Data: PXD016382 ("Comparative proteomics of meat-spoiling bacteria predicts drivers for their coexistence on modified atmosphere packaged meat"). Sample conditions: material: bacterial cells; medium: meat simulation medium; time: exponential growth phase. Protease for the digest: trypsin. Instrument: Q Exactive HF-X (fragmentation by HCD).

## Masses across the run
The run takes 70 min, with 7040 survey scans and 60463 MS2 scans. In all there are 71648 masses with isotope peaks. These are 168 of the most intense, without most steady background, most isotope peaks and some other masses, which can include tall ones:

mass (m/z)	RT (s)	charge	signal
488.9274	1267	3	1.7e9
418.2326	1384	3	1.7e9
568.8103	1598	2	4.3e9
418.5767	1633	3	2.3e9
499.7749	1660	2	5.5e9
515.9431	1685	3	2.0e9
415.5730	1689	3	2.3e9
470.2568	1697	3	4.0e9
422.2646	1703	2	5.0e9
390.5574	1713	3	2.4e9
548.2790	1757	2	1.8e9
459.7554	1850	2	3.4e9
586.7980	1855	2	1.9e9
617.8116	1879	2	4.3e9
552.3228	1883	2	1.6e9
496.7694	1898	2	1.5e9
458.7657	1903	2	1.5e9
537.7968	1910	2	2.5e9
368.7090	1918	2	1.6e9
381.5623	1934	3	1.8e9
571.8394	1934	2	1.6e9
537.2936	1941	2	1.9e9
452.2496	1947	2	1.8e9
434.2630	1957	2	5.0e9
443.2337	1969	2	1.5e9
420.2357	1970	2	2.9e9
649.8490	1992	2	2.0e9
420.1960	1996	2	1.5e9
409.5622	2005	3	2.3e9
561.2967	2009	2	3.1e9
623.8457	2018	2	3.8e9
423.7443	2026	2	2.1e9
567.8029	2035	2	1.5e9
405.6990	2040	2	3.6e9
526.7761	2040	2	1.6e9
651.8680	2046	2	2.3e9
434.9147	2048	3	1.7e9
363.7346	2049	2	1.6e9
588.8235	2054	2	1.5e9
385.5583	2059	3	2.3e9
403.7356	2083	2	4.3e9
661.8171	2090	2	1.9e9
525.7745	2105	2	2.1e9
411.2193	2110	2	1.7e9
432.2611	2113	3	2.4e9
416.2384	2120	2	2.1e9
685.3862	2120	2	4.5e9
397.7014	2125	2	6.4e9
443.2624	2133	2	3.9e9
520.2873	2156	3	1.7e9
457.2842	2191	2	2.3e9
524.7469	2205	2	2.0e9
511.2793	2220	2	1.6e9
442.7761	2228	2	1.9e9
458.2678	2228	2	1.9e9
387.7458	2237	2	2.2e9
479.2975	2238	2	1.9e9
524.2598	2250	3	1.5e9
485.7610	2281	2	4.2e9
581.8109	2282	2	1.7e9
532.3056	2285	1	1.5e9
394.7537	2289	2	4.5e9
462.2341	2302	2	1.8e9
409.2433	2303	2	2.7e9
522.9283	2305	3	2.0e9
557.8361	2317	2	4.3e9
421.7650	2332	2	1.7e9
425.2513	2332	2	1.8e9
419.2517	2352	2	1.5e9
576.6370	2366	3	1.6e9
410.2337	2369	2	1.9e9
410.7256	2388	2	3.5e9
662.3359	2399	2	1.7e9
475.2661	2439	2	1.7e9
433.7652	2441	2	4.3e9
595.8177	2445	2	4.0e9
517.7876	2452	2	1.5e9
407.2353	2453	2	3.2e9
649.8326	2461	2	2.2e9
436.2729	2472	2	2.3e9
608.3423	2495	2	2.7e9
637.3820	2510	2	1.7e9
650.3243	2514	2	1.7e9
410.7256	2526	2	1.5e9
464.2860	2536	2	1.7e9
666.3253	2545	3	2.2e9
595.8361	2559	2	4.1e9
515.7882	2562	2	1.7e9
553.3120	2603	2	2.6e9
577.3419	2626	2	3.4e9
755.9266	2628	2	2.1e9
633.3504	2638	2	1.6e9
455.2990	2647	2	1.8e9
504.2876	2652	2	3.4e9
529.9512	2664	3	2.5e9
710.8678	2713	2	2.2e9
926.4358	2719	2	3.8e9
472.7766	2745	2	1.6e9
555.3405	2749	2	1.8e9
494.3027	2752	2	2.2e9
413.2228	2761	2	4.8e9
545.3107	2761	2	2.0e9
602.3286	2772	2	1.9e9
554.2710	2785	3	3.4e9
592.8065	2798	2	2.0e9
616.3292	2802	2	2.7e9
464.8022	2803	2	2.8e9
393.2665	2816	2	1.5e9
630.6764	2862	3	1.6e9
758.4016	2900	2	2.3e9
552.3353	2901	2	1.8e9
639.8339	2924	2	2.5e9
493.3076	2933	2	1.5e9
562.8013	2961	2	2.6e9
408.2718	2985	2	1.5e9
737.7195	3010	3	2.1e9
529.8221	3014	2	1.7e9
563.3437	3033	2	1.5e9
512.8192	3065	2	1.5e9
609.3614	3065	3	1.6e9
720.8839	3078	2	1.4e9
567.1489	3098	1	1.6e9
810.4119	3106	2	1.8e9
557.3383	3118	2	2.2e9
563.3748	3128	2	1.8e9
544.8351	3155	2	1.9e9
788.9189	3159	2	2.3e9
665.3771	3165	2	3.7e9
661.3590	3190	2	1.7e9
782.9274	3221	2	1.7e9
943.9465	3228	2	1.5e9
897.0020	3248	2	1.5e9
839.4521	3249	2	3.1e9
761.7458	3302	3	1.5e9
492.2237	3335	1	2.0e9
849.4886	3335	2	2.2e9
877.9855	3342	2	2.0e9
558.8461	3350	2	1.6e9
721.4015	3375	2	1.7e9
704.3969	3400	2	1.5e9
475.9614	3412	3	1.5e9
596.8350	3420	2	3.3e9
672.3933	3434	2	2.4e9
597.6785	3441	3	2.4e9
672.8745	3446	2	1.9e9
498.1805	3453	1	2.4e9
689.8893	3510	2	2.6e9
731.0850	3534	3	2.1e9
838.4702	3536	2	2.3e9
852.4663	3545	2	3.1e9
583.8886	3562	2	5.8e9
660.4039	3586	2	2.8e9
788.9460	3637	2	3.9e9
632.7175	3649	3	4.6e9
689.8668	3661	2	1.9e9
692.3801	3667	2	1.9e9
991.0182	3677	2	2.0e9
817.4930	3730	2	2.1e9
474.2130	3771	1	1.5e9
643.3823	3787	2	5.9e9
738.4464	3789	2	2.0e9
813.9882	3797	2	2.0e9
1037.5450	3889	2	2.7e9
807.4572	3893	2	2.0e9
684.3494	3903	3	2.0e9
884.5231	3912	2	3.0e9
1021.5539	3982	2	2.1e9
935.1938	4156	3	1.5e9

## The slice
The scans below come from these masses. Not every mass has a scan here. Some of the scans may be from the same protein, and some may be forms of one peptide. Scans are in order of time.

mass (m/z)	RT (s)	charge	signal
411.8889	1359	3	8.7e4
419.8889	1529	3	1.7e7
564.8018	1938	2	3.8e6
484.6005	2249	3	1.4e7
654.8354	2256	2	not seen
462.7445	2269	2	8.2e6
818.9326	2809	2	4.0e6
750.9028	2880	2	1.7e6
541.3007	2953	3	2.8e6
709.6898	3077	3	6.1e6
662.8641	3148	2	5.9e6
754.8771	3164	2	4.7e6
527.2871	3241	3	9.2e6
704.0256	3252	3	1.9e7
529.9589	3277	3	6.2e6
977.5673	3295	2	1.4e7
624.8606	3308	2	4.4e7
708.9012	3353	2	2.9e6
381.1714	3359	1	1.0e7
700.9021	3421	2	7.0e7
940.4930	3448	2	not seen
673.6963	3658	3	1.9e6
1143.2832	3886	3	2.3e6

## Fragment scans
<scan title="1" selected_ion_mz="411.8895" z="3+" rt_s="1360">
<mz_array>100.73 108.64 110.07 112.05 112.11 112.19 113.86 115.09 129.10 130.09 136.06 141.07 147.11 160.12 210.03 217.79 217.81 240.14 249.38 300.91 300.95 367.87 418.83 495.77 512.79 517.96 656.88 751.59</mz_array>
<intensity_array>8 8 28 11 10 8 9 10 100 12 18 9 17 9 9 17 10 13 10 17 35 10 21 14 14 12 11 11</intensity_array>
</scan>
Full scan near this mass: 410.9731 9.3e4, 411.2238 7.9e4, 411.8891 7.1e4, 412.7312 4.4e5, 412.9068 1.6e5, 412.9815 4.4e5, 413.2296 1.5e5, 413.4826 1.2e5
Assignment: not identified

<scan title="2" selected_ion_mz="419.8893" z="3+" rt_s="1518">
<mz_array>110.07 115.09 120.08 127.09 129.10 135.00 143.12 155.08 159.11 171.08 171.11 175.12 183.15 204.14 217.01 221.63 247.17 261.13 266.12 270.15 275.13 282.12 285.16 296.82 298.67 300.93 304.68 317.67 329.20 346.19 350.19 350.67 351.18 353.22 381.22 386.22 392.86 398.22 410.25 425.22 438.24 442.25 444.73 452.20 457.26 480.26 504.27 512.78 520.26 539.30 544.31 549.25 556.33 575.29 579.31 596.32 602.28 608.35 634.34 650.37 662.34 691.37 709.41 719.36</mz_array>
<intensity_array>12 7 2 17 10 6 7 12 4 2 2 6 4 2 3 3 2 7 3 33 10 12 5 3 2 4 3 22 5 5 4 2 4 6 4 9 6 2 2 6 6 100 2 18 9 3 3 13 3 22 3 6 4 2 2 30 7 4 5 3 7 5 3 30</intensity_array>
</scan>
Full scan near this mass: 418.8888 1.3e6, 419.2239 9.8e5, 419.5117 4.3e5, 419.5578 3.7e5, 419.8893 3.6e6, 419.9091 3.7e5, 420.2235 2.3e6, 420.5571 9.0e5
Assignment: unidentified

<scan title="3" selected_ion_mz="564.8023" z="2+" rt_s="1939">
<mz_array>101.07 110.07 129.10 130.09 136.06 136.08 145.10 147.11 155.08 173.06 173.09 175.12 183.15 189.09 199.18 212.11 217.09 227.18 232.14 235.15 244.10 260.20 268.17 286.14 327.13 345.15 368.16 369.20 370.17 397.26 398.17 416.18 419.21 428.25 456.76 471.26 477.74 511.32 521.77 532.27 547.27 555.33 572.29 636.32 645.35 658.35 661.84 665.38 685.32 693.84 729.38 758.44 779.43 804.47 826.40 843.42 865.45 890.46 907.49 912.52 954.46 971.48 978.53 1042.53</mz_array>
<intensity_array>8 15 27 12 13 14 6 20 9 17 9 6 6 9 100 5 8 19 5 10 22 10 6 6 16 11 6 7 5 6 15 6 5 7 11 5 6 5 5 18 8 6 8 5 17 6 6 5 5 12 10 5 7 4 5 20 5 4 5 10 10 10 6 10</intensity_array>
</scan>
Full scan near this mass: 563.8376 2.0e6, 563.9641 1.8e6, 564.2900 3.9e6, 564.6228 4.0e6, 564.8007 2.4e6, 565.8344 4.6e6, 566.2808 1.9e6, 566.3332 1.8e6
Assignment: SEGPILYHGR - near certain, 99%
Peak assignments:
ion	m/z
imm(H)	110.07
imm(Y)	136.08
y1	175.12
a2	189.09
b2	217.09
y2	232.14
GPI internal	268.17
y3	369.20
y7^2	428.25
y8^2	456.76
y4	532.27
y5	645.35
y6	758.44
y8	912.52

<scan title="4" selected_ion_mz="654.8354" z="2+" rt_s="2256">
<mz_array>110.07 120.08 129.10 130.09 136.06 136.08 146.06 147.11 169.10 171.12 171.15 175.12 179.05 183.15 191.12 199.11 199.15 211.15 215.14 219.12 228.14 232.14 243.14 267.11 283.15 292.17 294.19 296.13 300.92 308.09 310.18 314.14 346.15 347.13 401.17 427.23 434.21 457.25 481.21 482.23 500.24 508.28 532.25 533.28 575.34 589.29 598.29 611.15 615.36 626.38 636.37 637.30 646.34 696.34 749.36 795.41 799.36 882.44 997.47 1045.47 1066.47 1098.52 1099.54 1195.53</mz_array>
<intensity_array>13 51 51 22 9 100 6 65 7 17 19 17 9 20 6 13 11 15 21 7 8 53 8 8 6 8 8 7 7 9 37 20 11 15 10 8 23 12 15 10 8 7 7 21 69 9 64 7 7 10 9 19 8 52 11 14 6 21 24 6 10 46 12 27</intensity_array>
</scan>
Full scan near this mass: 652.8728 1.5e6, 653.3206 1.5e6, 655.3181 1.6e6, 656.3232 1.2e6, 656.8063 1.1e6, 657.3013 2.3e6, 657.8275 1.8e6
Assignment: IPTDSVYVSN[+0.9840]GR - near certain, 99%
Peak assignments:
ion	m/z
imm(Y)	136.08
y1	175.12
a2	183.15
b2	211.15
y2	232.14
b3-H2O	294.19
PTD-H2O internal	296.13
PTD internal	314.14
b4	427.23
y4	434.21
PTDSV internal	500.24
y5	533.28
y11-H2O^2	589.29
y11^2	598.29
y6	696.34
y7	795.41
y8	882.44
y9	997.47
y10	1098.52

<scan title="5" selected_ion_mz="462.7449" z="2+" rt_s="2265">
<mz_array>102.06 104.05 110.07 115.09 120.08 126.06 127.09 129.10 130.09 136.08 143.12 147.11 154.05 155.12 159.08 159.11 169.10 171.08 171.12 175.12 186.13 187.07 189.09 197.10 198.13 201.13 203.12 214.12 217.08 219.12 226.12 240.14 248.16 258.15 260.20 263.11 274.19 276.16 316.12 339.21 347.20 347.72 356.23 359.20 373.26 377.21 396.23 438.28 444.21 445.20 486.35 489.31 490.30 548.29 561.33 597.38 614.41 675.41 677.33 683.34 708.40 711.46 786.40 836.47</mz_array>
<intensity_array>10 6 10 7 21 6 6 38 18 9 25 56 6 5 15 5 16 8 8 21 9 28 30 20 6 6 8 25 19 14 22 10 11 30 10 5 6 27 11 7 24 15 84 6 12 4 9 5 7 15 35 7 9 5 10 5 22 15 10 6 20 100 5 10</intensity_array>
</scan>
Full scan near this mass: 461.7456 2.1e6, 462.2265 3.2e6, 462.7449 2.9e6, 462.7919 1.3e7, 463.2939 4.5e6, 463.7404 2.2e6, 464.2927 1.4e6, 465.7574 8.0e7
Assignment: SEFAIETK - near certain, 99%
Peak assignments:
ion	m/z
imm(E)	102.06
imm(F)	120.08
y1-H2O	129.10
y1-NH3	130.09
y1	147.11
a2	189.09
b2	217.08
y2	248.16
y3-H2O	359.20
y3	377.21
y4	490.30
y5	561.33
y6	708.40

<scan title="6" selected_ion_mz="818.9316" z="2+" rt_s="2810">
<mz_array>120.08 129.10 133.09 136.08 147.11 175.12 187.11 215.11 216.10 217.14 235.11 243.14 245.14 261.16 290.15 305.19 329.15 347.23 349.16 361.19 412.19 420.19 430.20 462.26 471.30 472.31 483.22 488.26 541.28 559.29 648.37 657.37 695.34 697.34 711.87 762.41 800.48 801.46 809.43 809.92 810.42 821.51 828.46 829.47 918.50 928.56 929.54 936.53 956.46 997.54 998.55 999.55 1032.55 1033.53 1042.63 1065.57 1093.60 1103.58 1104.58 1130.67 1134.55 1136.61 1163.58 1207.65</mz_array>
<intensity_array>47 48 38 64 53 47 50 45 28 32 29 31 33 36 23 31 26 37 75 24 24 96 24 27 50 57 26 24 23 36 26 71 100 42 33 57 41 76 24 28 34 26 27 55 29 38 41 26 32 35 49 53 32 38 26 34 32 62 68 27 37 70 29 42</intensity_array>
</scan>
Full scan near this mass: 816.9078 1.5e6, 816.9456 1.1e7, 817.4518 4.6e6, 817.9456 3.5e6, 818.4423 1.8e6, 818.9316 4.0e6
Assignment: DVNTAAEDLYELRK - very likely, 90%
Peak assignments:
ion	m/z
y1-H2O	129.10
imm(Y)	136.08
y1	147.11
a2	187.11
b2	215.11
b3	329.15
b4-H2O	412.19
b4	430.20
b5-H2O	483.22
y12^2	711.87
precursor-H2O^2	809.92
precursor-H2O^2+i	810.42
y7	936.53
y8	1065.57
y9	1136.61
y10	1207.65

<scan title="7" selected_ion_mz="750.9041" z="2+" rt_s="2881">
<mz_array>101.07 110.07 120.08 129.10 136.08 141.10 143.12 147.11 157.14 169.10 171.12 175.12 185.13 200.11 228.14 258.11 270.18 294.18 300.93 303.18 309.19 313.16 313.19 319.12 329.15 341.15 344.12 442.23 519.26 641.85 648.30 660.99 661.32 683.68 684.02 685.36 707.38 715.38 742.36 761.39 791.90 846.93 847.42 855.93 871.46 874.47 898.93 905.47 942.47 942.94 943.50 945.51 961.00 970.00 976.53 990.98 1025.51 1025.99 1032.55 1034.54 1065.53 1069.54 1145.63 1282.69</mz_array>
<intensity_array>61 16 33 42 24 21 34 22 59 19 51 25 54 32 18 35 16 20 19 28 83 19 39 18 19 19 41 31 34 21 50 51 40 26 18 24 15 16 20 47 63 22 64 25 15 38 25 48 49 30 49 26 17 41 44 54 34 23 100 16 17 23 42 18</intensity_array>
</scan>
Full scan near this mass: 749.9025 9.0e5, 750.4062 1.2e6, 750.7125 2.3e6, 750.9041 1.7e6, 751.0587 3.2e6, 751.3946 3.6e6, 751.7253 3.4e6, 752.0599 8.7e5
Assignment: APENLSAAEMIQVK - very likely, 85%; or something else - long shot, 15%
Peak assignments:
ion	m/z
y1-H2O	129.10
a2	141.10
y1	147.11
b2	169.10
y13^2	715.38
precursor-NH3^2	742.36
y8-H2O	871.46
y9	976.53

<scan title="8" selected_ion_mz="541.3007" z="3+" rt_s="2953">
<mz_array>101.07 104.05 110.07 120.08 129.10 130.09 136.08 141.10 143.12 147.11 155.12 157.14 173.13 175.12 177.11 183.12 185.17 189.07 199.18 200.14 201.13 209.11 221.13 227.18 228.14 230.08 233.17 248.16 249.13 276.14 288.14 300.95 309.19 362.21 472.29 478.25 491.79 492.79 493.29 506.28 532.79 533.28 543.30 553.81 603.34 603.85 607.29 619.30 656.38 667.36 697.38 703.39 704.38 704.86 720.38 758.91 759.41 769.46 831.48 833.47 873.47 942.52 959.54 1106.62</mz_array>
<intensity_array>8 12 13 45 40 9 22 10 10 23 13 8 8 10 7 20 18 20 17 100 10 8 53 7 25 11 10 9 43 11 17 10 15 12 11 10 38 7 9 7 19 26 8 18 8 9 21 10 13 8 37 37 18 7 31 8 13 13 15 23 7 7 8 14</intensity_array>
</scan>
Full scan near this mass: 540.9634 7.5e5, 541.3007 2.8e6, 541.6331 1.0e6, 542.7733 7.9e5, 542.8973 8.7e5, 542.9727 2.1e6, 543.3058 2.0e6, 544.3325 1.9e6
Assignment: NIGMVFQKPNPFTK picked at isotope +1 - near certain, 99%
Peak assignments:
ion	m/z
imm(Q)	101.07
imm(M)	104.05
imm(F)	120.08
y1-H2O	129.10
y1-NH3	130.09
y1	147.11
a2	200.14
b2	228.14
y2	248.16
GMV internal	288.14
y9^2	553.81
y10^2	603.34
y10^2+i	603.85
y12^2	697.38
y6	703.39
y7	831.48
y8-NH3	942.52
y8	959.54
y9	1106.62

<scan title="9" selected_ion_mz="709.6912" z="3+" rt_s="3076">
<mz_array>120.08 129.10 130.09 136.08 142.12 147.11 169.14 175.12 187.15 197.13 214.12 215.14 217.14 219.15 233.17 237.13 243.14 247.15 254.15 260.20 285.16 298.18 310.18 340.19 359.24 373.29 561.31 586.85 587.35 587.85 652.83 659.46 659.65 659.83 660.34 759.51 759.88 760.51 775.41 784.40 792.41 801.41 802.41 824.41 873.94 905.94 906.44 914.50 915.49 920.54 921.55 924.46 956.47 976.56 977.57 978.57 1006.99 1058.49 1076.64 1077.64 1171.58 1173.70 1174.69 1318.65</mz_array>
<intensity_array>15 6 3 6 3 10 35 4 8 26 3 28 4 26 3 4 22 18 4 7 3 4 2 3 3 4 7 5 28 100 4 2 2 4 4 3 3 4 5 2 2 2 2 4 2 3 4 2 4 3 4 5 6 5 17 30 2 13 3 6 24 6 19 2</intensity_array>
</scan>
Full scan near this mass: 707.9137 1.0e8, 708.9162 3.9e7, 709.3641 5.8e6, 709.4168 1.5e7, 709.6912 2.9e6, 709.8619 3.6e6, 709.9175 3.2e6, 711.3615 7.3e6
Assignment: LTTYEFDRPAIFNTM[+15.9949]YK picked at isotope +1 - very likely, 85%; or something else - long shot, 15%
Peak assignments:
ion	m/z
imm(F)	120.08
y1-H2O	129.10
y1-NH3	130.09
imm(Y)	136.08
y1	147.11
a2	187.15
b2-H2O	197.13
b2	215.14
b3-H2O	298.18
y2	310.18
y12^2	759.88
y13-CH4SO^2	792.41
y13^2	824.41
y14-CH4SO^2	873.94
y14^2	905.94
y14^2+i	906.44
y15-CH4SO^2	924.46
y15^2	956.47
y16^2	1006.99

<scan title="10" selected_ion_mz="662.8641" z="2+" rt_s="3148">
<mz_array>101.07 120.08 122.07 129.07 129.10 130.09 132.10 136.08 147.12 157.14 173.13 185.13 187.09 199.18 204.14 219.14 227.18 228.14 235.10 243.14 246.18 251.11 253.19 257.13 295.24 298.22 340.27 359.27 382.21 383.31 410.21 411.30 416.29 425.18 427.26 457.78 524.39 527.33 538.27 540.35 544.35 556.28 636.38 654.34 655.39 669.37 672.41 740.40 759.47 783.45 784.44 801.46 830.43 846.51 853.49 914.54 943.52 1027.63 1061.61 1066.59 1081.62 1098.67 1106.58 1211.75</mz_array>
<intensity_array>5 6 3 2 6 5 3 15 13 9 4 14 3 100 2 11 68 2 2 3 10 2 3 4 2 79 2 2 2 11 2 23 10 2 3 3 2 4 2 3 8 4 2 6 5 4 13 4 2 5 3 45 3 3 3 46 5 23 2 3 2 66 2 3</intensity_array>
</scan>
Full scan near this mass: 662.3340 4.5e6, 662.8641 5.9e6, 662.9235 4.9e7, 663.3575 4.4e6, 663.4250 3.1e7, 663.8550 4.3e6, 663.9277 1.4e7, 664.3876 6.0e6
Assignment: SKISGEEVLYSI - very likely, 90%
Peak assignments:
ion	m/z
y1	132.10
imm(Y)	136.08
y2	219.14
y3	382.21
precursor-NH3^2	654.34
b8	830.43
b9	943.52
b10	1106.58
Probably co-isolated: IIALIEQQGIVK [z=2] - y1 147.12, b2 227.18, y2 246.18, b3 298.22, y3 359.27, b4 411.30, y4 416.29, b5 524.39, y5 544.35, y6 672.41, y7 801.46, y8 914.54, y9 1027.63, y10 1098.67, y11 1211.75

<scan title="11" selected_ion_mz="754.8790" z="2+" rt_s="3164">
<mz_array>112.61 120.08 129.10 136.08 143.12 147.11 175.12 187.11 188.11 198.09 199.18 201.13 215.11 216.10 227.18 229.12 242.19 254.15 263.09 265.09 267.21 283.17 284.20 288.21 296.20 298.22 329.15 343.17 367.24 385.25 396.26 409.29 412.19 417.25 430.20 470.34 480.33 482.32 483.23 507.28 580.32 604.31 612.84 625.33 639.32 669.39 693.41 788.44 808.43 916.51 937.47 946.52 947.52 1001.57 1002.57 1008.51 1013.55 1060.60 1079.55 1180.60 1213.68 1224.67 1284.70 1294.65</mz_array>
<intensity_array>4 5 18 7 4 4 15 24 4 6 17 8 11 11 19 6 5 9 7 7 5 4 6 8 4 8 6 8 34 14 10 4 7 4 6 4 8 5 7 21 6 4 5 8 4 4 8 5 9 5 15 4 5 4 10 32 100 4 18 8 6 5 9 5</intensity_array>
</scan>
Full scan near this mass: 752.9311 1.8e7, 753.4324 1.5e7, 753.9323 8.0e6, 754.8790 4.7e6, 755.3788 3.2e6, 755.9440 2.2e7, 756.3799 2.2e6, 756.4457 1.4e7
Compared with scan 6, the neutral mass is about 128.11 Da lighter. The peaks in common include that scan's b2, b3 and b4. Shifted by that mass: that scan's y7 to 808.43 (y6 here), y8 to 937.47 (y7 here), y9 to 1008.51 (y8 here), y10 to 1079.55 (y9 here).
Assignment: DVNTAAEDLYELR - near certain, 99%
Peak assignments:
ion	m/z
imm(Y)	136.08
y1	175.12
a2	187.11
b2	215.11
y2	288.21
b3	329.15
b4-H2O	412.19
y3	417.25
b4	430.20
b5-H2O	483.23
y4	580.32
y5	693.41
y6	808.43
y7	937.47
y8	1008.51
y9	1079.55
y10	1180.60
y11	1294.65

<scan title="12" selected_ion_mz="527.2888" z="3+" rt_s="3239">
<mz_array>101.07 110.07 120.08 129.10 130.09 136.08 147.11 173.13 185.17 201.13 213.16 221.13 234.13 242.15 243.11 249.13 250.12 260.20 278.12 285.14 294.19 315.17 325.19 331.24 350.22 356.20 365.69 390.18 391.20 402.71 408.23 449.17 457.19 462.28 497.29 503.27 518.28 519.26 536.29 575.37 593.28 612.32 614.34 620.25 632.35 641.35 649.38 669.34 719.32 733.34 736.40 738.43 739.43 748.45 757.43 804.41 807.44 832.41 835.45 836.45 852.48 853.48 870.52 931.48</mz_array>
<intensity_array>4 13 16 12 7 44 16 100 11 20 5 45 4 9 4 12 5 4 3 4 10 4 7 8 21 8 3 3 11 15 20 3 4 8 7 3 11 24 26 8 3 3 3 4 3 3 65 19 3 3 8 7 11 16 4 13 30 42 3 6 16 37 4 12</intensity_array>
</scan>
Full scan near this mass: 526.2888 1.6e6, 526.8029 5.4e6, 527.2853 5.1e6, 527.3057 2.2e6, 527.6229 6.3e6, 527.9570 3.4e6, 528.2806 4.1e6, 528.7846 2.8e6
Assignment: VLHFN[+0.9840]GYVLQNFK - near certain, 99%
Peak assignments:
ion	m/z
imm(Q)	101.07
imm(H)	110.07
imm(F)	120.08
y1-H2O	129.10
y1-NH3	130.09
imm(Y)	136.08
y1	147.11
a2	185.17
b2	213.16
LQ internal	242.15
QN internal	243.11
HF internal	285.14
y2	294.19
y5^2	325.19
b3	350.22
LQN internal	356.20
QNF internal	390.18
y3-NH3	391.20
y3	408.23
HFN[+0.9840]G internal	457.19
b4	497.29
LQNF internal	503.27
y4-H2O	518.28
y4-NH3	519.26
y4	536.29
b5	612.32
y5-NH3	632.35
a6	641.35
y5	649.38
b6	669.34
y6	748.45
a7	804.41
b7	832.41
b8	931.48

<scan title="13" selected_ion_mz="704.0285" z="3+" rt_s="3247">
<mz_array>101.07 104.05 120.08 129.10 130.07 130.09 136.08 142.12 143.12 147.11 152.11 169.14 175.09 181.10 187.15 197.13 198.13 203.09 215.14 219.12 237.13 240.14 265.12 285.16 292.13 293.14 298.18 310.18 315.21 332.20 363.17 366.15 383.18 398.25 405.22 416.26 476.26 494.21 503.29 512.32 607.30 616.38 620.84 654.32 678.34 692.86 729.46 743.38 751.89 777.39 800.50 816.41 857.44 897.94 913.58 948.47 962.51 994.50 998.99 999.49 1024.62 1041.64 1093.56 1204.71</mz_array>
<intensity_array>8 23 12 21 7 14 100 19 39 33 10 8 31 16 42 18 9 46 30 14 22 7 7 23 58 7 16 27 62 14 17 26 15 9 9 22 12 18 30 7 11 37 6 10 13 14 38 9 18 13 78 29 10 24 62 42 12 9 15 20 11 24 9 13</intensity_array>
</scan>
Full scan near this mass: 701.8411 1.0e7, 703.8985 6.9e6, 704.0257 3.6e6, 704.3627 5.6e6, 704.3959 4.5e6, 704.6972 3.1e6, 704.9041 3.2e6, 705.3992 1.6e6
Assignment: LTTYEFDRPAIFNTMYK - near certain, 99%
Peak assignments:
ion	m/z
imm(M)	104.05
imm(F)	120.08
y1-H2O	129.10
y1-NH3	130.09
imm(Y)	136.08
y1	147.11
a2	187.15
b2-H2O	197.13
b2	215.14
b3-H2O	298.18
y2	310.18
AIF internal	332.20
FNT internal	363.17
IFNT internal	476.26
FNTM internal	494.21
y10^2	620.84
y12-NH3^2	743.38
y12^2	751.89
y13^2	816.41
y14^2	897.94
y15^2	948.47
y16^2	998.99
y16^2+i	999.49

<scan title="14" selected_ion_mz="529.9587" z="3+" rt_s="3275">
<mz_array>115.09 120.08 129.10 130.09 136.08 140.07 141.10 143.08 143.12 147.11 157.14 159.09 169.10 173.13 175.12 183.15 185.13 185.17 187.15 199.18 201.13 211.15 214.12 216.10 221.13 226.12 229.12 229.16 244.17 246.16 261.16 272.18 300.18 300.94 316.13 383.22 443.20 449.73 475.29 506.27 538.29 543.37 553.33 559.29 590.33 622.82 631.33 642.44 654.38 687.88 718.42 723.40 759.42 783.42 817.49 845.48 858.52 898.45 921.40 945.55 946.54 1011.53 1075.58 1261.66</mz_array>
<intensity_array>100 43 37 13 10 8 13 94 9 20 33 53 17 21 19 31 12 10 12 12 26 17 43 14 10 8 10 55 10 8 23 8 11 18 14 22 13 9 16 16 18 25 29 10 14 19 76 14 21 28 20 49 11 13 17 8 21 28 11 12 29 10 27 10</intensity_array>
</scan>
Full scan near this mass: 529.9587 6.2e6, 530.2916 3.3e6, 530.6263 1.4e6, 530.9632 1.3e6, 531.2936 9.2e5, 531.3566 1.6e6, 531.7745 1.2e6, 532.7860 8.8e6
Assignment: AAALWEEVKDTLNK - near certain, 99%
Peak assignments:
ion	m/z
a2	115.09
y1-H2O	129.10
y1-NH3	130.09
b2	143.08
y1	147.11
AL-CO internal	157.14
imm(W)	159.09
AL internal	185.13
EV-CO internal	201.13
b3	214.12
EV internal	229.12
y2	261.16
LW-CO internal	272.18
LW internal	300.18
WE internal	316.13
y4	475.29
y9^2	538.29
y5	590.33
y10-NH3^2	622.82
y10^2	631.33
y11^2	687.88
y6	718.42
y12^2	723.40
y7	817.49
y8	946.54
y9	1075.58
y10	1261.66

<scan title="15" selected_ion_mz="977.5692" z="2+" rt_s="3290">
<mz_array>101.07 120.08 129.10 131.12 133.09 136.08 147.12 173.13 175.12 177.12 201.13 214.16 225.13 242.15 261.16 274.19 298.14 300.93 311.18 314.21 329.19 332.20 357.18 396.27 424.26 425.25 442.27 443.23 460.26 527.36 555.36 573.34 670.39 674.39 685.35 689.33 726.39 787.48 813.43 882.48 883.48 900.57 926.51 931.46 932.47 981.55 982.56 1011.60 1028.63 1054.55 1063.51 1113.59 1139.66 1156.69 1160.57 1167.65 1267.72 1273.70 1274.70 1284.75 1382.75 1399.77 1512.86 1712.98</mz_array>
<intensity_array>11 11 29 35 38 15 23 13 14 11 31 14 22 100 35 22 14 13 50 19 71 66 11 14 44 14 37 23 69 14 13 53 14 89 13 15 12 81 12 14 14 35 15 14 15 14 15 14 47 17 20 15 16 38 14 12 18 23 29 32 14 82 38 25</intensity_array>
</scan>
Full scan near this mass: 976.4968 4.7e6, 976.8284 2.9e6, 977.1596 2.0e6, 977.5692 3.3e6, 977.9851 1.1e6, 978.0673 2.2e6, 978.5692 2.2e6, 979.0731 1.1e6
Assignment: LQSLLDQQQILTLQANK - near certain, 99%
Peak assignments:
ion	m/z
imm(Q)	101.07
y1-H2O	129.10
y1	147.12
SL-CO internal	173.13
SL internal	201.13
a2	214.16
b2-NH3	225.13
b2	242.15
y2	261.16
b3-H2O	311.18
SLL internal	314.21
b3	329.19
y3	332.20
LDQ internal	357.18
b4-H2O	424.26
b4	442.27
y4-NH3	443.23
y4	460.26
a5	527.36
b5	555.36
y5	573.34
b6	670.39
y6	674.39
y7	787.48
y8	900.57
b8	926.51
y9-NH3	1011.60
y9	1028.63
y10-NH3	1139.66
y10	1156.69
b10	1167.65
y11-NH3	1267.72
y11	1284.75
y12-NH3	1382.75
y12	1399.77
y13	1512.86
y15	1712.98

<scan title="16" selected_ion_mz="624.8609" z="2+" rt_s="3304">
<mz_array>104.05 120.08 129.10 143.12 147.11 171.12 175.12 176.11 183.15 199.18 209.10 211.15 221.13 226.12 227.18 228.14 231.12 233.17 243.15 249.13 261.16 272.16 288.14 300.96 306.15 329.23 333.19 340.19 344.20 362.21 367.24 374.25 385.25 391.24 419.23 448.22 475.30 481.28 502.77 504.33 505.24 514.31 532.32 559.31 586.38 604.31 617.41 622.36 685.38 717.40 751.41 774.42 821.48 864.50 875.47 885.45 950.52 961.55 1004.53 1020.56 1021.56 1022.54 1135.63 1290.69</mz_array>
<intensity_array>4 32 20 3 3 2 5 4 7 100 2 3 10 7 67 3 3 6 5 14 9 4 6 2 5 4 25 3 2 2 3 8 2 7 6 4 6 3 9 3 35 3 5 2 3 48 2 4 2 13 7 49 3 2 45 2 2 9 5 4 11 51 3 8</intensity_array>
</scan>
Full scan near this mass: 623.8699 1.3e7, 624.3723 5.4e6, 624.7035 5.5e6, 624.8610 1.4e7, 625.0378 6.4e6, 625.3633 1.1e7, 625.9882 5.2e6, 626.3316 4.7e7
Assignment: LLFTGIVGDTGR - near certain, 99%
Peak assignments:
ion	m/z
imm(F)	120.08
GI-CO internal	143.12
GI internal	171.12
y1	175.12
a2	199.18
FT-CO internal	221.13
b2	227.18
FT-H2O internal	231.12
LF-CO internal	233.17
FT internal	249.13
LF internal	261.16
TGI internal	272.16
FTG-H2O internal	288.14
FTG internal	306.15
y3	333.19
LFT-H2O internal	344.20
LFT internal	362.21
b3	374.25
LFTG internal	419.23
y4	448.22
b4	475.30
y10-H2O^2	502.77
a5	504.33
y5	505.24
b5-H2O	514.31
b5	532.32
y11-H2O^2	559.31
y6	604.31
y7	717.40
y8	774.42
y9	875.47
y10-H2O	1004.53
y10	1022.54
y11	1135.63

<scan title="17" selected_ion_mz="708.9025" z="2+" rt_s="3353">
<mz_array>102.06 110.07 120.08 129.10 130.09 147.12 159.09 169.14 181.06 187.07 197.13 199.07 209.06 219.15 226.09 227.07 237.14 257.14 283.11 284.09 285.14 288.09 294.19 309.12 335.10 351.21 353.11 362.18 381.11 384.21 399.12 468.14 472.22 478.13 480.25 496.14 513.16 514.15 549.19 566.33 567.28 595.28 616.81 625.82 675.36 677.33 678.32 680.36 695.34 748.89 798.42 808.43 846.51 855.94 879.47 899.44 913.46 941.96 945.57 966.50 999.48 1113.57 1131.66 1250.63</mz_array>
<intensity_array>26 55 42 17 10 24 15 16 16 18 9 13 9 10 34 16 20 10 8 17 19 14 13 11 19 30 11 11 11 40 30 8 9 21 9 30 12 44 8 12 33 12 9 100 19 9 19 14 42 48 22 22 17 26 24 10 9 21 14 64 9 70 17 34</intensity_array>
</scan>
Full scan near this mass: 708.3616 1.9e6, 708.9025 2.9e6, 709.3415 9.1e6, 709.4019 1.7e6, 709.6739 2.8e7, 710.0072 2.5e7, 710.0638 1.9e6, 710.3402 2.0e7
Assignment: DAVWVLDKLTEK - very likely, 90%
Peak assignments:
ion	m/z
imm(E)	102.06
y1-H2O	129.10
y1-NH3	130.09
y1	147.12
imm(W)	159.09
b2	187.07
b4	472.22
y9^2	566.33
y7	846.51
y8	945.57
y9	1131.66
Probably co-isolated: ENGDDVFVHFSAIQSEGFK [z=3] - y2 294.19, y3 351.21, y4 480.25, y5 567.28, y6 695.34, y7 808.43, y8 879.47, y9 966.50, y10 1113.57, y11 1250.63

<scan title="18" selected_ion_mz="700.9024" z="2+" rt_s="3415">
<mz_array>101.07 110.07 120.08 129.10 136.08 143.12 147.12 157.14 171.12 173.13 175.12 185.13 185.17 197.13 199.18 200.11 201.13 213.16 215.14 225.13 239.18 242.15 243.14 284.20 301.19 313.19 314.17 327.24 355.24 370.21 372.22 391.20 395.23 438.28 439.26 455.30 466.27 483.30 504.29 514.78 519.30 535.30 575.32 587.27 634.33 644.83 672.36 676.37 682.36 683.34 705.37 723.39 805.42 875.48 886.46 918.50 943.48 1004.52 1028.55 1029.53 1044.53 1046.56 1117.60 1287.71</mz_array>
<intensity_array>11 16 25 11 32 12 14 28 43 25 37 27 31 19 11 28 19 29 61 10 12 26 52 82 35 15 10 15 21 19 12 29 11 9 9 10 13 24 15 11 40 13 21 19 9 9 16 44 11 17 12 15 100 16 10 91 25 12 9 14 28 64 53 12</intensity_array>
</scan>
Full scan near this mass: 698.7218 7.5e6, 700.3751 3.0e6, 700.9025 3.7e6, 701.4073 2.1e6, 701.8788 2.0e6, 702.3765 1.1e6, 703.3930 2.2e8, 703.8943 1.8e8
Assignment: IGLAQIETAISER - near certain, 99%
Peak assignments:
ion	m/z
imm(Q)	101.07
a2	143.12
LA-CO internal	157.14
b2	171.12
IS-CO internal	173.13
y1	175.12
LA internal	185.13
AQ internal	200.11
IS internal	201.13
IE-CO internal	215.14
IE-H2O internal	225.13
QI internal	242.15
IE internal	243.14
b3	284.20
LAQ internal	313.19
a4	327.24
b4	355.24
GLAQ internal	370.21
y3	391.20
a5	455.30
b5-NH3	466.27
b5	483.30
y4	504.29
y9-H2O^2	514.78
y5	575.32
y6	676.37
y7	805.42
y8	918.50
y9-H2O	1028.55
y9-NH3	1029.53
y9	1046.56
y10	1117.60
y12	1287.71

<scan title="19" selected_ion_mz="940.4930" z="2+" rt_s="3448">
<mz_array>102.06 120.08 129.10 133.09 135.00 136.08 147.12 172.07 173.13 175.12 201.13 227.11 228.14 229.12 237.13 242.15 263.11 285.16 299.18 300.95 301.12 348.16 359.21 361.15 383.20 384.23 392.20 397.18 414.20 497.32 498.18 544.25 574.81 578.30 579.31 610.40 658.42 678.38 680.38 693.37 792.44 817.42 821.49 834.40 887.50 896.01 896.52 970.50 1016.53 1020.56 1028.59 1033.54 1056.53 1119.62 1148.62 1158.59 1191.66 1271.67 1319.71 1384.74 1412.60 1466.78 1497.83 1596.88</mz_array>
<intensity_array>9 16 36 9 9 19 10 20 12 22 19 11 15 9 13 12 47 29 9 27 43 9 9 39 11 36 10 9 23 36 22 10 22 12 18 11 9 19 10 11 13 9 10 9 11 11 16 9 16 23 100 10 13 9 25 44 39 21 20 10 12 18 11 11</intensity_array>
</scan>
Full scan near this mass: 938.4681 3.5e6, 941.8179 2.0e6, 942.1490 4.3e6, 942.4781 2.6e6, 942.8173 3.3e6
Assignment: NGELFQYPVSETLNLR - very likely, 90%
Peak assignments:
ion	m/z
imm(E)	102.06
imm(F)	120.08
imm(Y)	136.08
b2	172.07
y1	175.12
b3	301.12
b4-NH3	397.18
b4	414.20
b5-NH3	544.25
y9	1028.59
y10	1191.66
y11	1319.71
y12	1466.78

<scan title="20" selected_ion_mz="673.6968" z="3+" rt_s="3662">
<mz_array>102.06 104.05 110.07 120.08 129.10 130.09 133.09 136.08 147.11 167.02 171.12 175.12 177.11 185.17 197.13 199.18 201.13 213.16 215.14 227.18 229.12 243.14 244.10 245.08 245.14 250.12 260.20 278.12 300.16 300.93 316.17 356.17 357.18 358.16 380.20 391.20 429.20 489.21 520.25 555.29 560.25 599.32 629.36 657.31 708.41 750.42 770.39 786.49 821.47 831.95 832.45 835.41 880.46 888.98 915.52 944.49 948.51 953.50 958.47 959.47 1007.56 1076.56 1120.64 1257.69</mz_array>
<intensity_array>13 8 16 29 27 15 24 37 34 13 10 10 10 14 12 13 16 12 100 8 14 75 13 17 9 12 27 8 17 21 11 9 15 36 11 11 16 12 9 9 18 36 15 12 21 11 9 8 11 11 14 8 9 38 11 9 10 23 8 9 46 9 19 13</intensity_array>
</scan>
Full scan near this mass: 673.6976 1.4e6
Assignment: IENYLEHIGELGYEVLK - near certain, 99%
Peak assignments:
ion	m/z
imm(E)	102.06
imm(H)	110.07
y1-H2O	129.10
y1-NH3	130.09
imm(Y)	136.08
y1	147.11
IG internal	171.12
VL-CO internal	185.17
EV-CO internal	201.13
VL internal	213.16
a2	215.14
EV internal	229.12
b2	243.14
EN internal	244.10
NY-CO internal	250.12
y2	260.20
NY internal	278.12
IGE internal	300.16
b3	357.18
LEH internal	380.20
NYL internal	391.20
b4	520.25
y11^2	629.36
y6	708.41
y13^2	750.42
y14^2	831.95
y14^2+i	832.45
y15-NH3^2	880.46
y15^2	888.98
y16-H2O^2	944.49
y16^2	953.50
y9	1007.56
y10	1120.64
y11	1257.69

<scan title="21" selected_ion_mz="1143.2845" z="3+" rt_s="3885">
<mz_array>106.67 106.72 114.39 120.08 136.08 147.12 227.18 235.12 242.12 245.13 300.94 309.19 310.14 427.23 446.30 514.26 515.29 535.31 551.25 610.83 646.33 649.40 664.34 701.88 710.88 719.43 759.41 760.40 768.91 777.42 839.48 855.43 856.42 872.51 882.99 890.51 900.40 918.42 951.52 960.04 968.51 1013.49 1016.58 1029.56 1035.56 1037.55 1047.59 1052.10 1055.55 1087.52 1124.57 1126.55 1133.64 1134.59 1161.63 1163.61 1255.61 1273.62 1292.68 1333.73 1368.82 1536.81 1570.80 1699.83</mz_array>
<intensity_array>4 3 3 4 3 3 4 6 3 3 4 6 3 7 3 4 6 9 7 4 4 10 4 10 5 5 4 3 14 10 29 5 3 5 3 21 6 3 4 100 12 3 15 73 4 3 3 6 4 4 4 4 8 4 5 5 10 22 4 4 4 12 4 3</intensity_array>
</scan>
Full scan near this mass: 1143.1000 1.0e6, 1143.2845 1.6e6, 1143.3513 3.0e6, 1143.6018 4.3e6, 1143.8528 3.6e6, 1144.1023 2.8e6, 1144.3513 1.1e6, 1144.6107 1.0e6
Assignment: ILTDIGHEGVQGLSLLGGEPFMNTQVC[+57.0215]LSLVK picked at isotope +2 - very likely, 90%
Peak assignments:
ion	m/z
imm(F)	120.08
y1	147.12
b2	227.18
y4	446.30
b12^2	610.83
b14-H2O^2	701.88
b14^2	710.88
y13-NH3^2	760.40
y13^2	768.91
b10	1035.56
y9	1047.59
b22-NH3^2	1124.57
y10	1161.63
b11	1163.61
y11	1292.68
b13	1333.73
y13	1536.81

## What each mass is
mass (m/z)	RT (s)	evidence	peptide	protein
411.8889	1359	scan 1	unknown	-
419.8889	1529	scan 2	unknown	-
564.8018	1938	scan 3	SEGPILYHGR	pstB
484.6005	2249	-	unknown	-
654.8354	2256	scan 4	IPTDSVYVSN[+0.9840]GR	iolB
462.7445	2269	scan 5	SEFAIETK	pstB
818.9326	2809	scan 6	DVNTAAEDLYELRK	pstB
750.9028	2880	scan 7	APENLSAAEMIQVK	rlmH
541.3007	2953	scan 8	NIGMVFQKPNPFTK picked at isotope +1	pstB
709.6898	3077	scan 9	LTTYEFDRPAIFNTM[+15.9949]YK picked at isotope +1	Bifunctional oligoribonuclease/PAP phosphatase NrnA (A0A1D2K8M1)
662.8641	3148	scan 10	SKISGEEVLYSI	nrdG
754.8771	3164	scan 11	DVNTAAEDLYELR	pstB
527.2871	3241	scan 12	VLHFN[+0.9840]GYVLQNFK	Bifunctional oligoribonuclease/PAP phosphatase NrnA (A0A1D2K8M1)
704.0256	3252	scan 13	LTTYEFDRPAIFNTMYK	Bifunctional oligoribonuclease/PAP phosphatase NrnA (A0A1D2K8M1)
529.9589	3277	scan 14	AAALWEEVKDTLNK	pstB
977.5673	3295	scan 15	LQSLLDQQQILTLQANK	Regulator of chromosome segregation-like C-terminal domain-containing protein (A0A2X0Q7C4)
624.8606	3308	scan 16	LLFTGIVGDTGR	Bifunctional oligoribonuclease/PAP phosphatase NrnA (A0A1D2K8M1)
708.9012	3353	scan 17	DAVWVLDKLTEK	DUF421 domain-containing protein (A0A1D2KET9)
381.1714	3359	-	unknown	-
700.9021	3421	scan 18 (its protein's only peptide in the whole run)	IGLAQIETAISER	copZ (rests on one peptide)
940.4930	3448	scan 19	NGELFQYPVSETLNLR	scrB
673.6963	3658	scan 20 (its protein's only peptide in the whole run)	IENYLEHIGELGYEVLK	Heme sensor protein HssS (A0A2X0QQ89) (rests on one peptide)
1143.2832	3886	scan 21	ILTDIGHEGVQGLSLLGGEPFMNTQVC[+57.0215]LSLVK picked at isotope +2	nrdG

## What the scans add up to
- Scans 3, 5, 6, 8, 11 and 14: 6 peptides of Phosphate ABC transporter (ATP-binding protein) (pstB, A0A1D2KWM7). These scans cover residues 2-9, 63-100 and 131-144 of its 252 residues.
- Scans 9, 12, 13 and 16: 3 peptides of Bifunctional oligoribonuclease/PAP phosphatase NrnA (CNY62_08760, A0A1D2K8M1). These scans cover residues 147-158, 175-191 and 196-208 of its 309 residues.
- Scans 10 and 21: 2 peptides of Anaerobic ribonucleoside-triphosphate reductase-activating protein (nrdG, A0A1D2LJR9). These scans cover residues 71-102 and 172-183 of its 183 residues.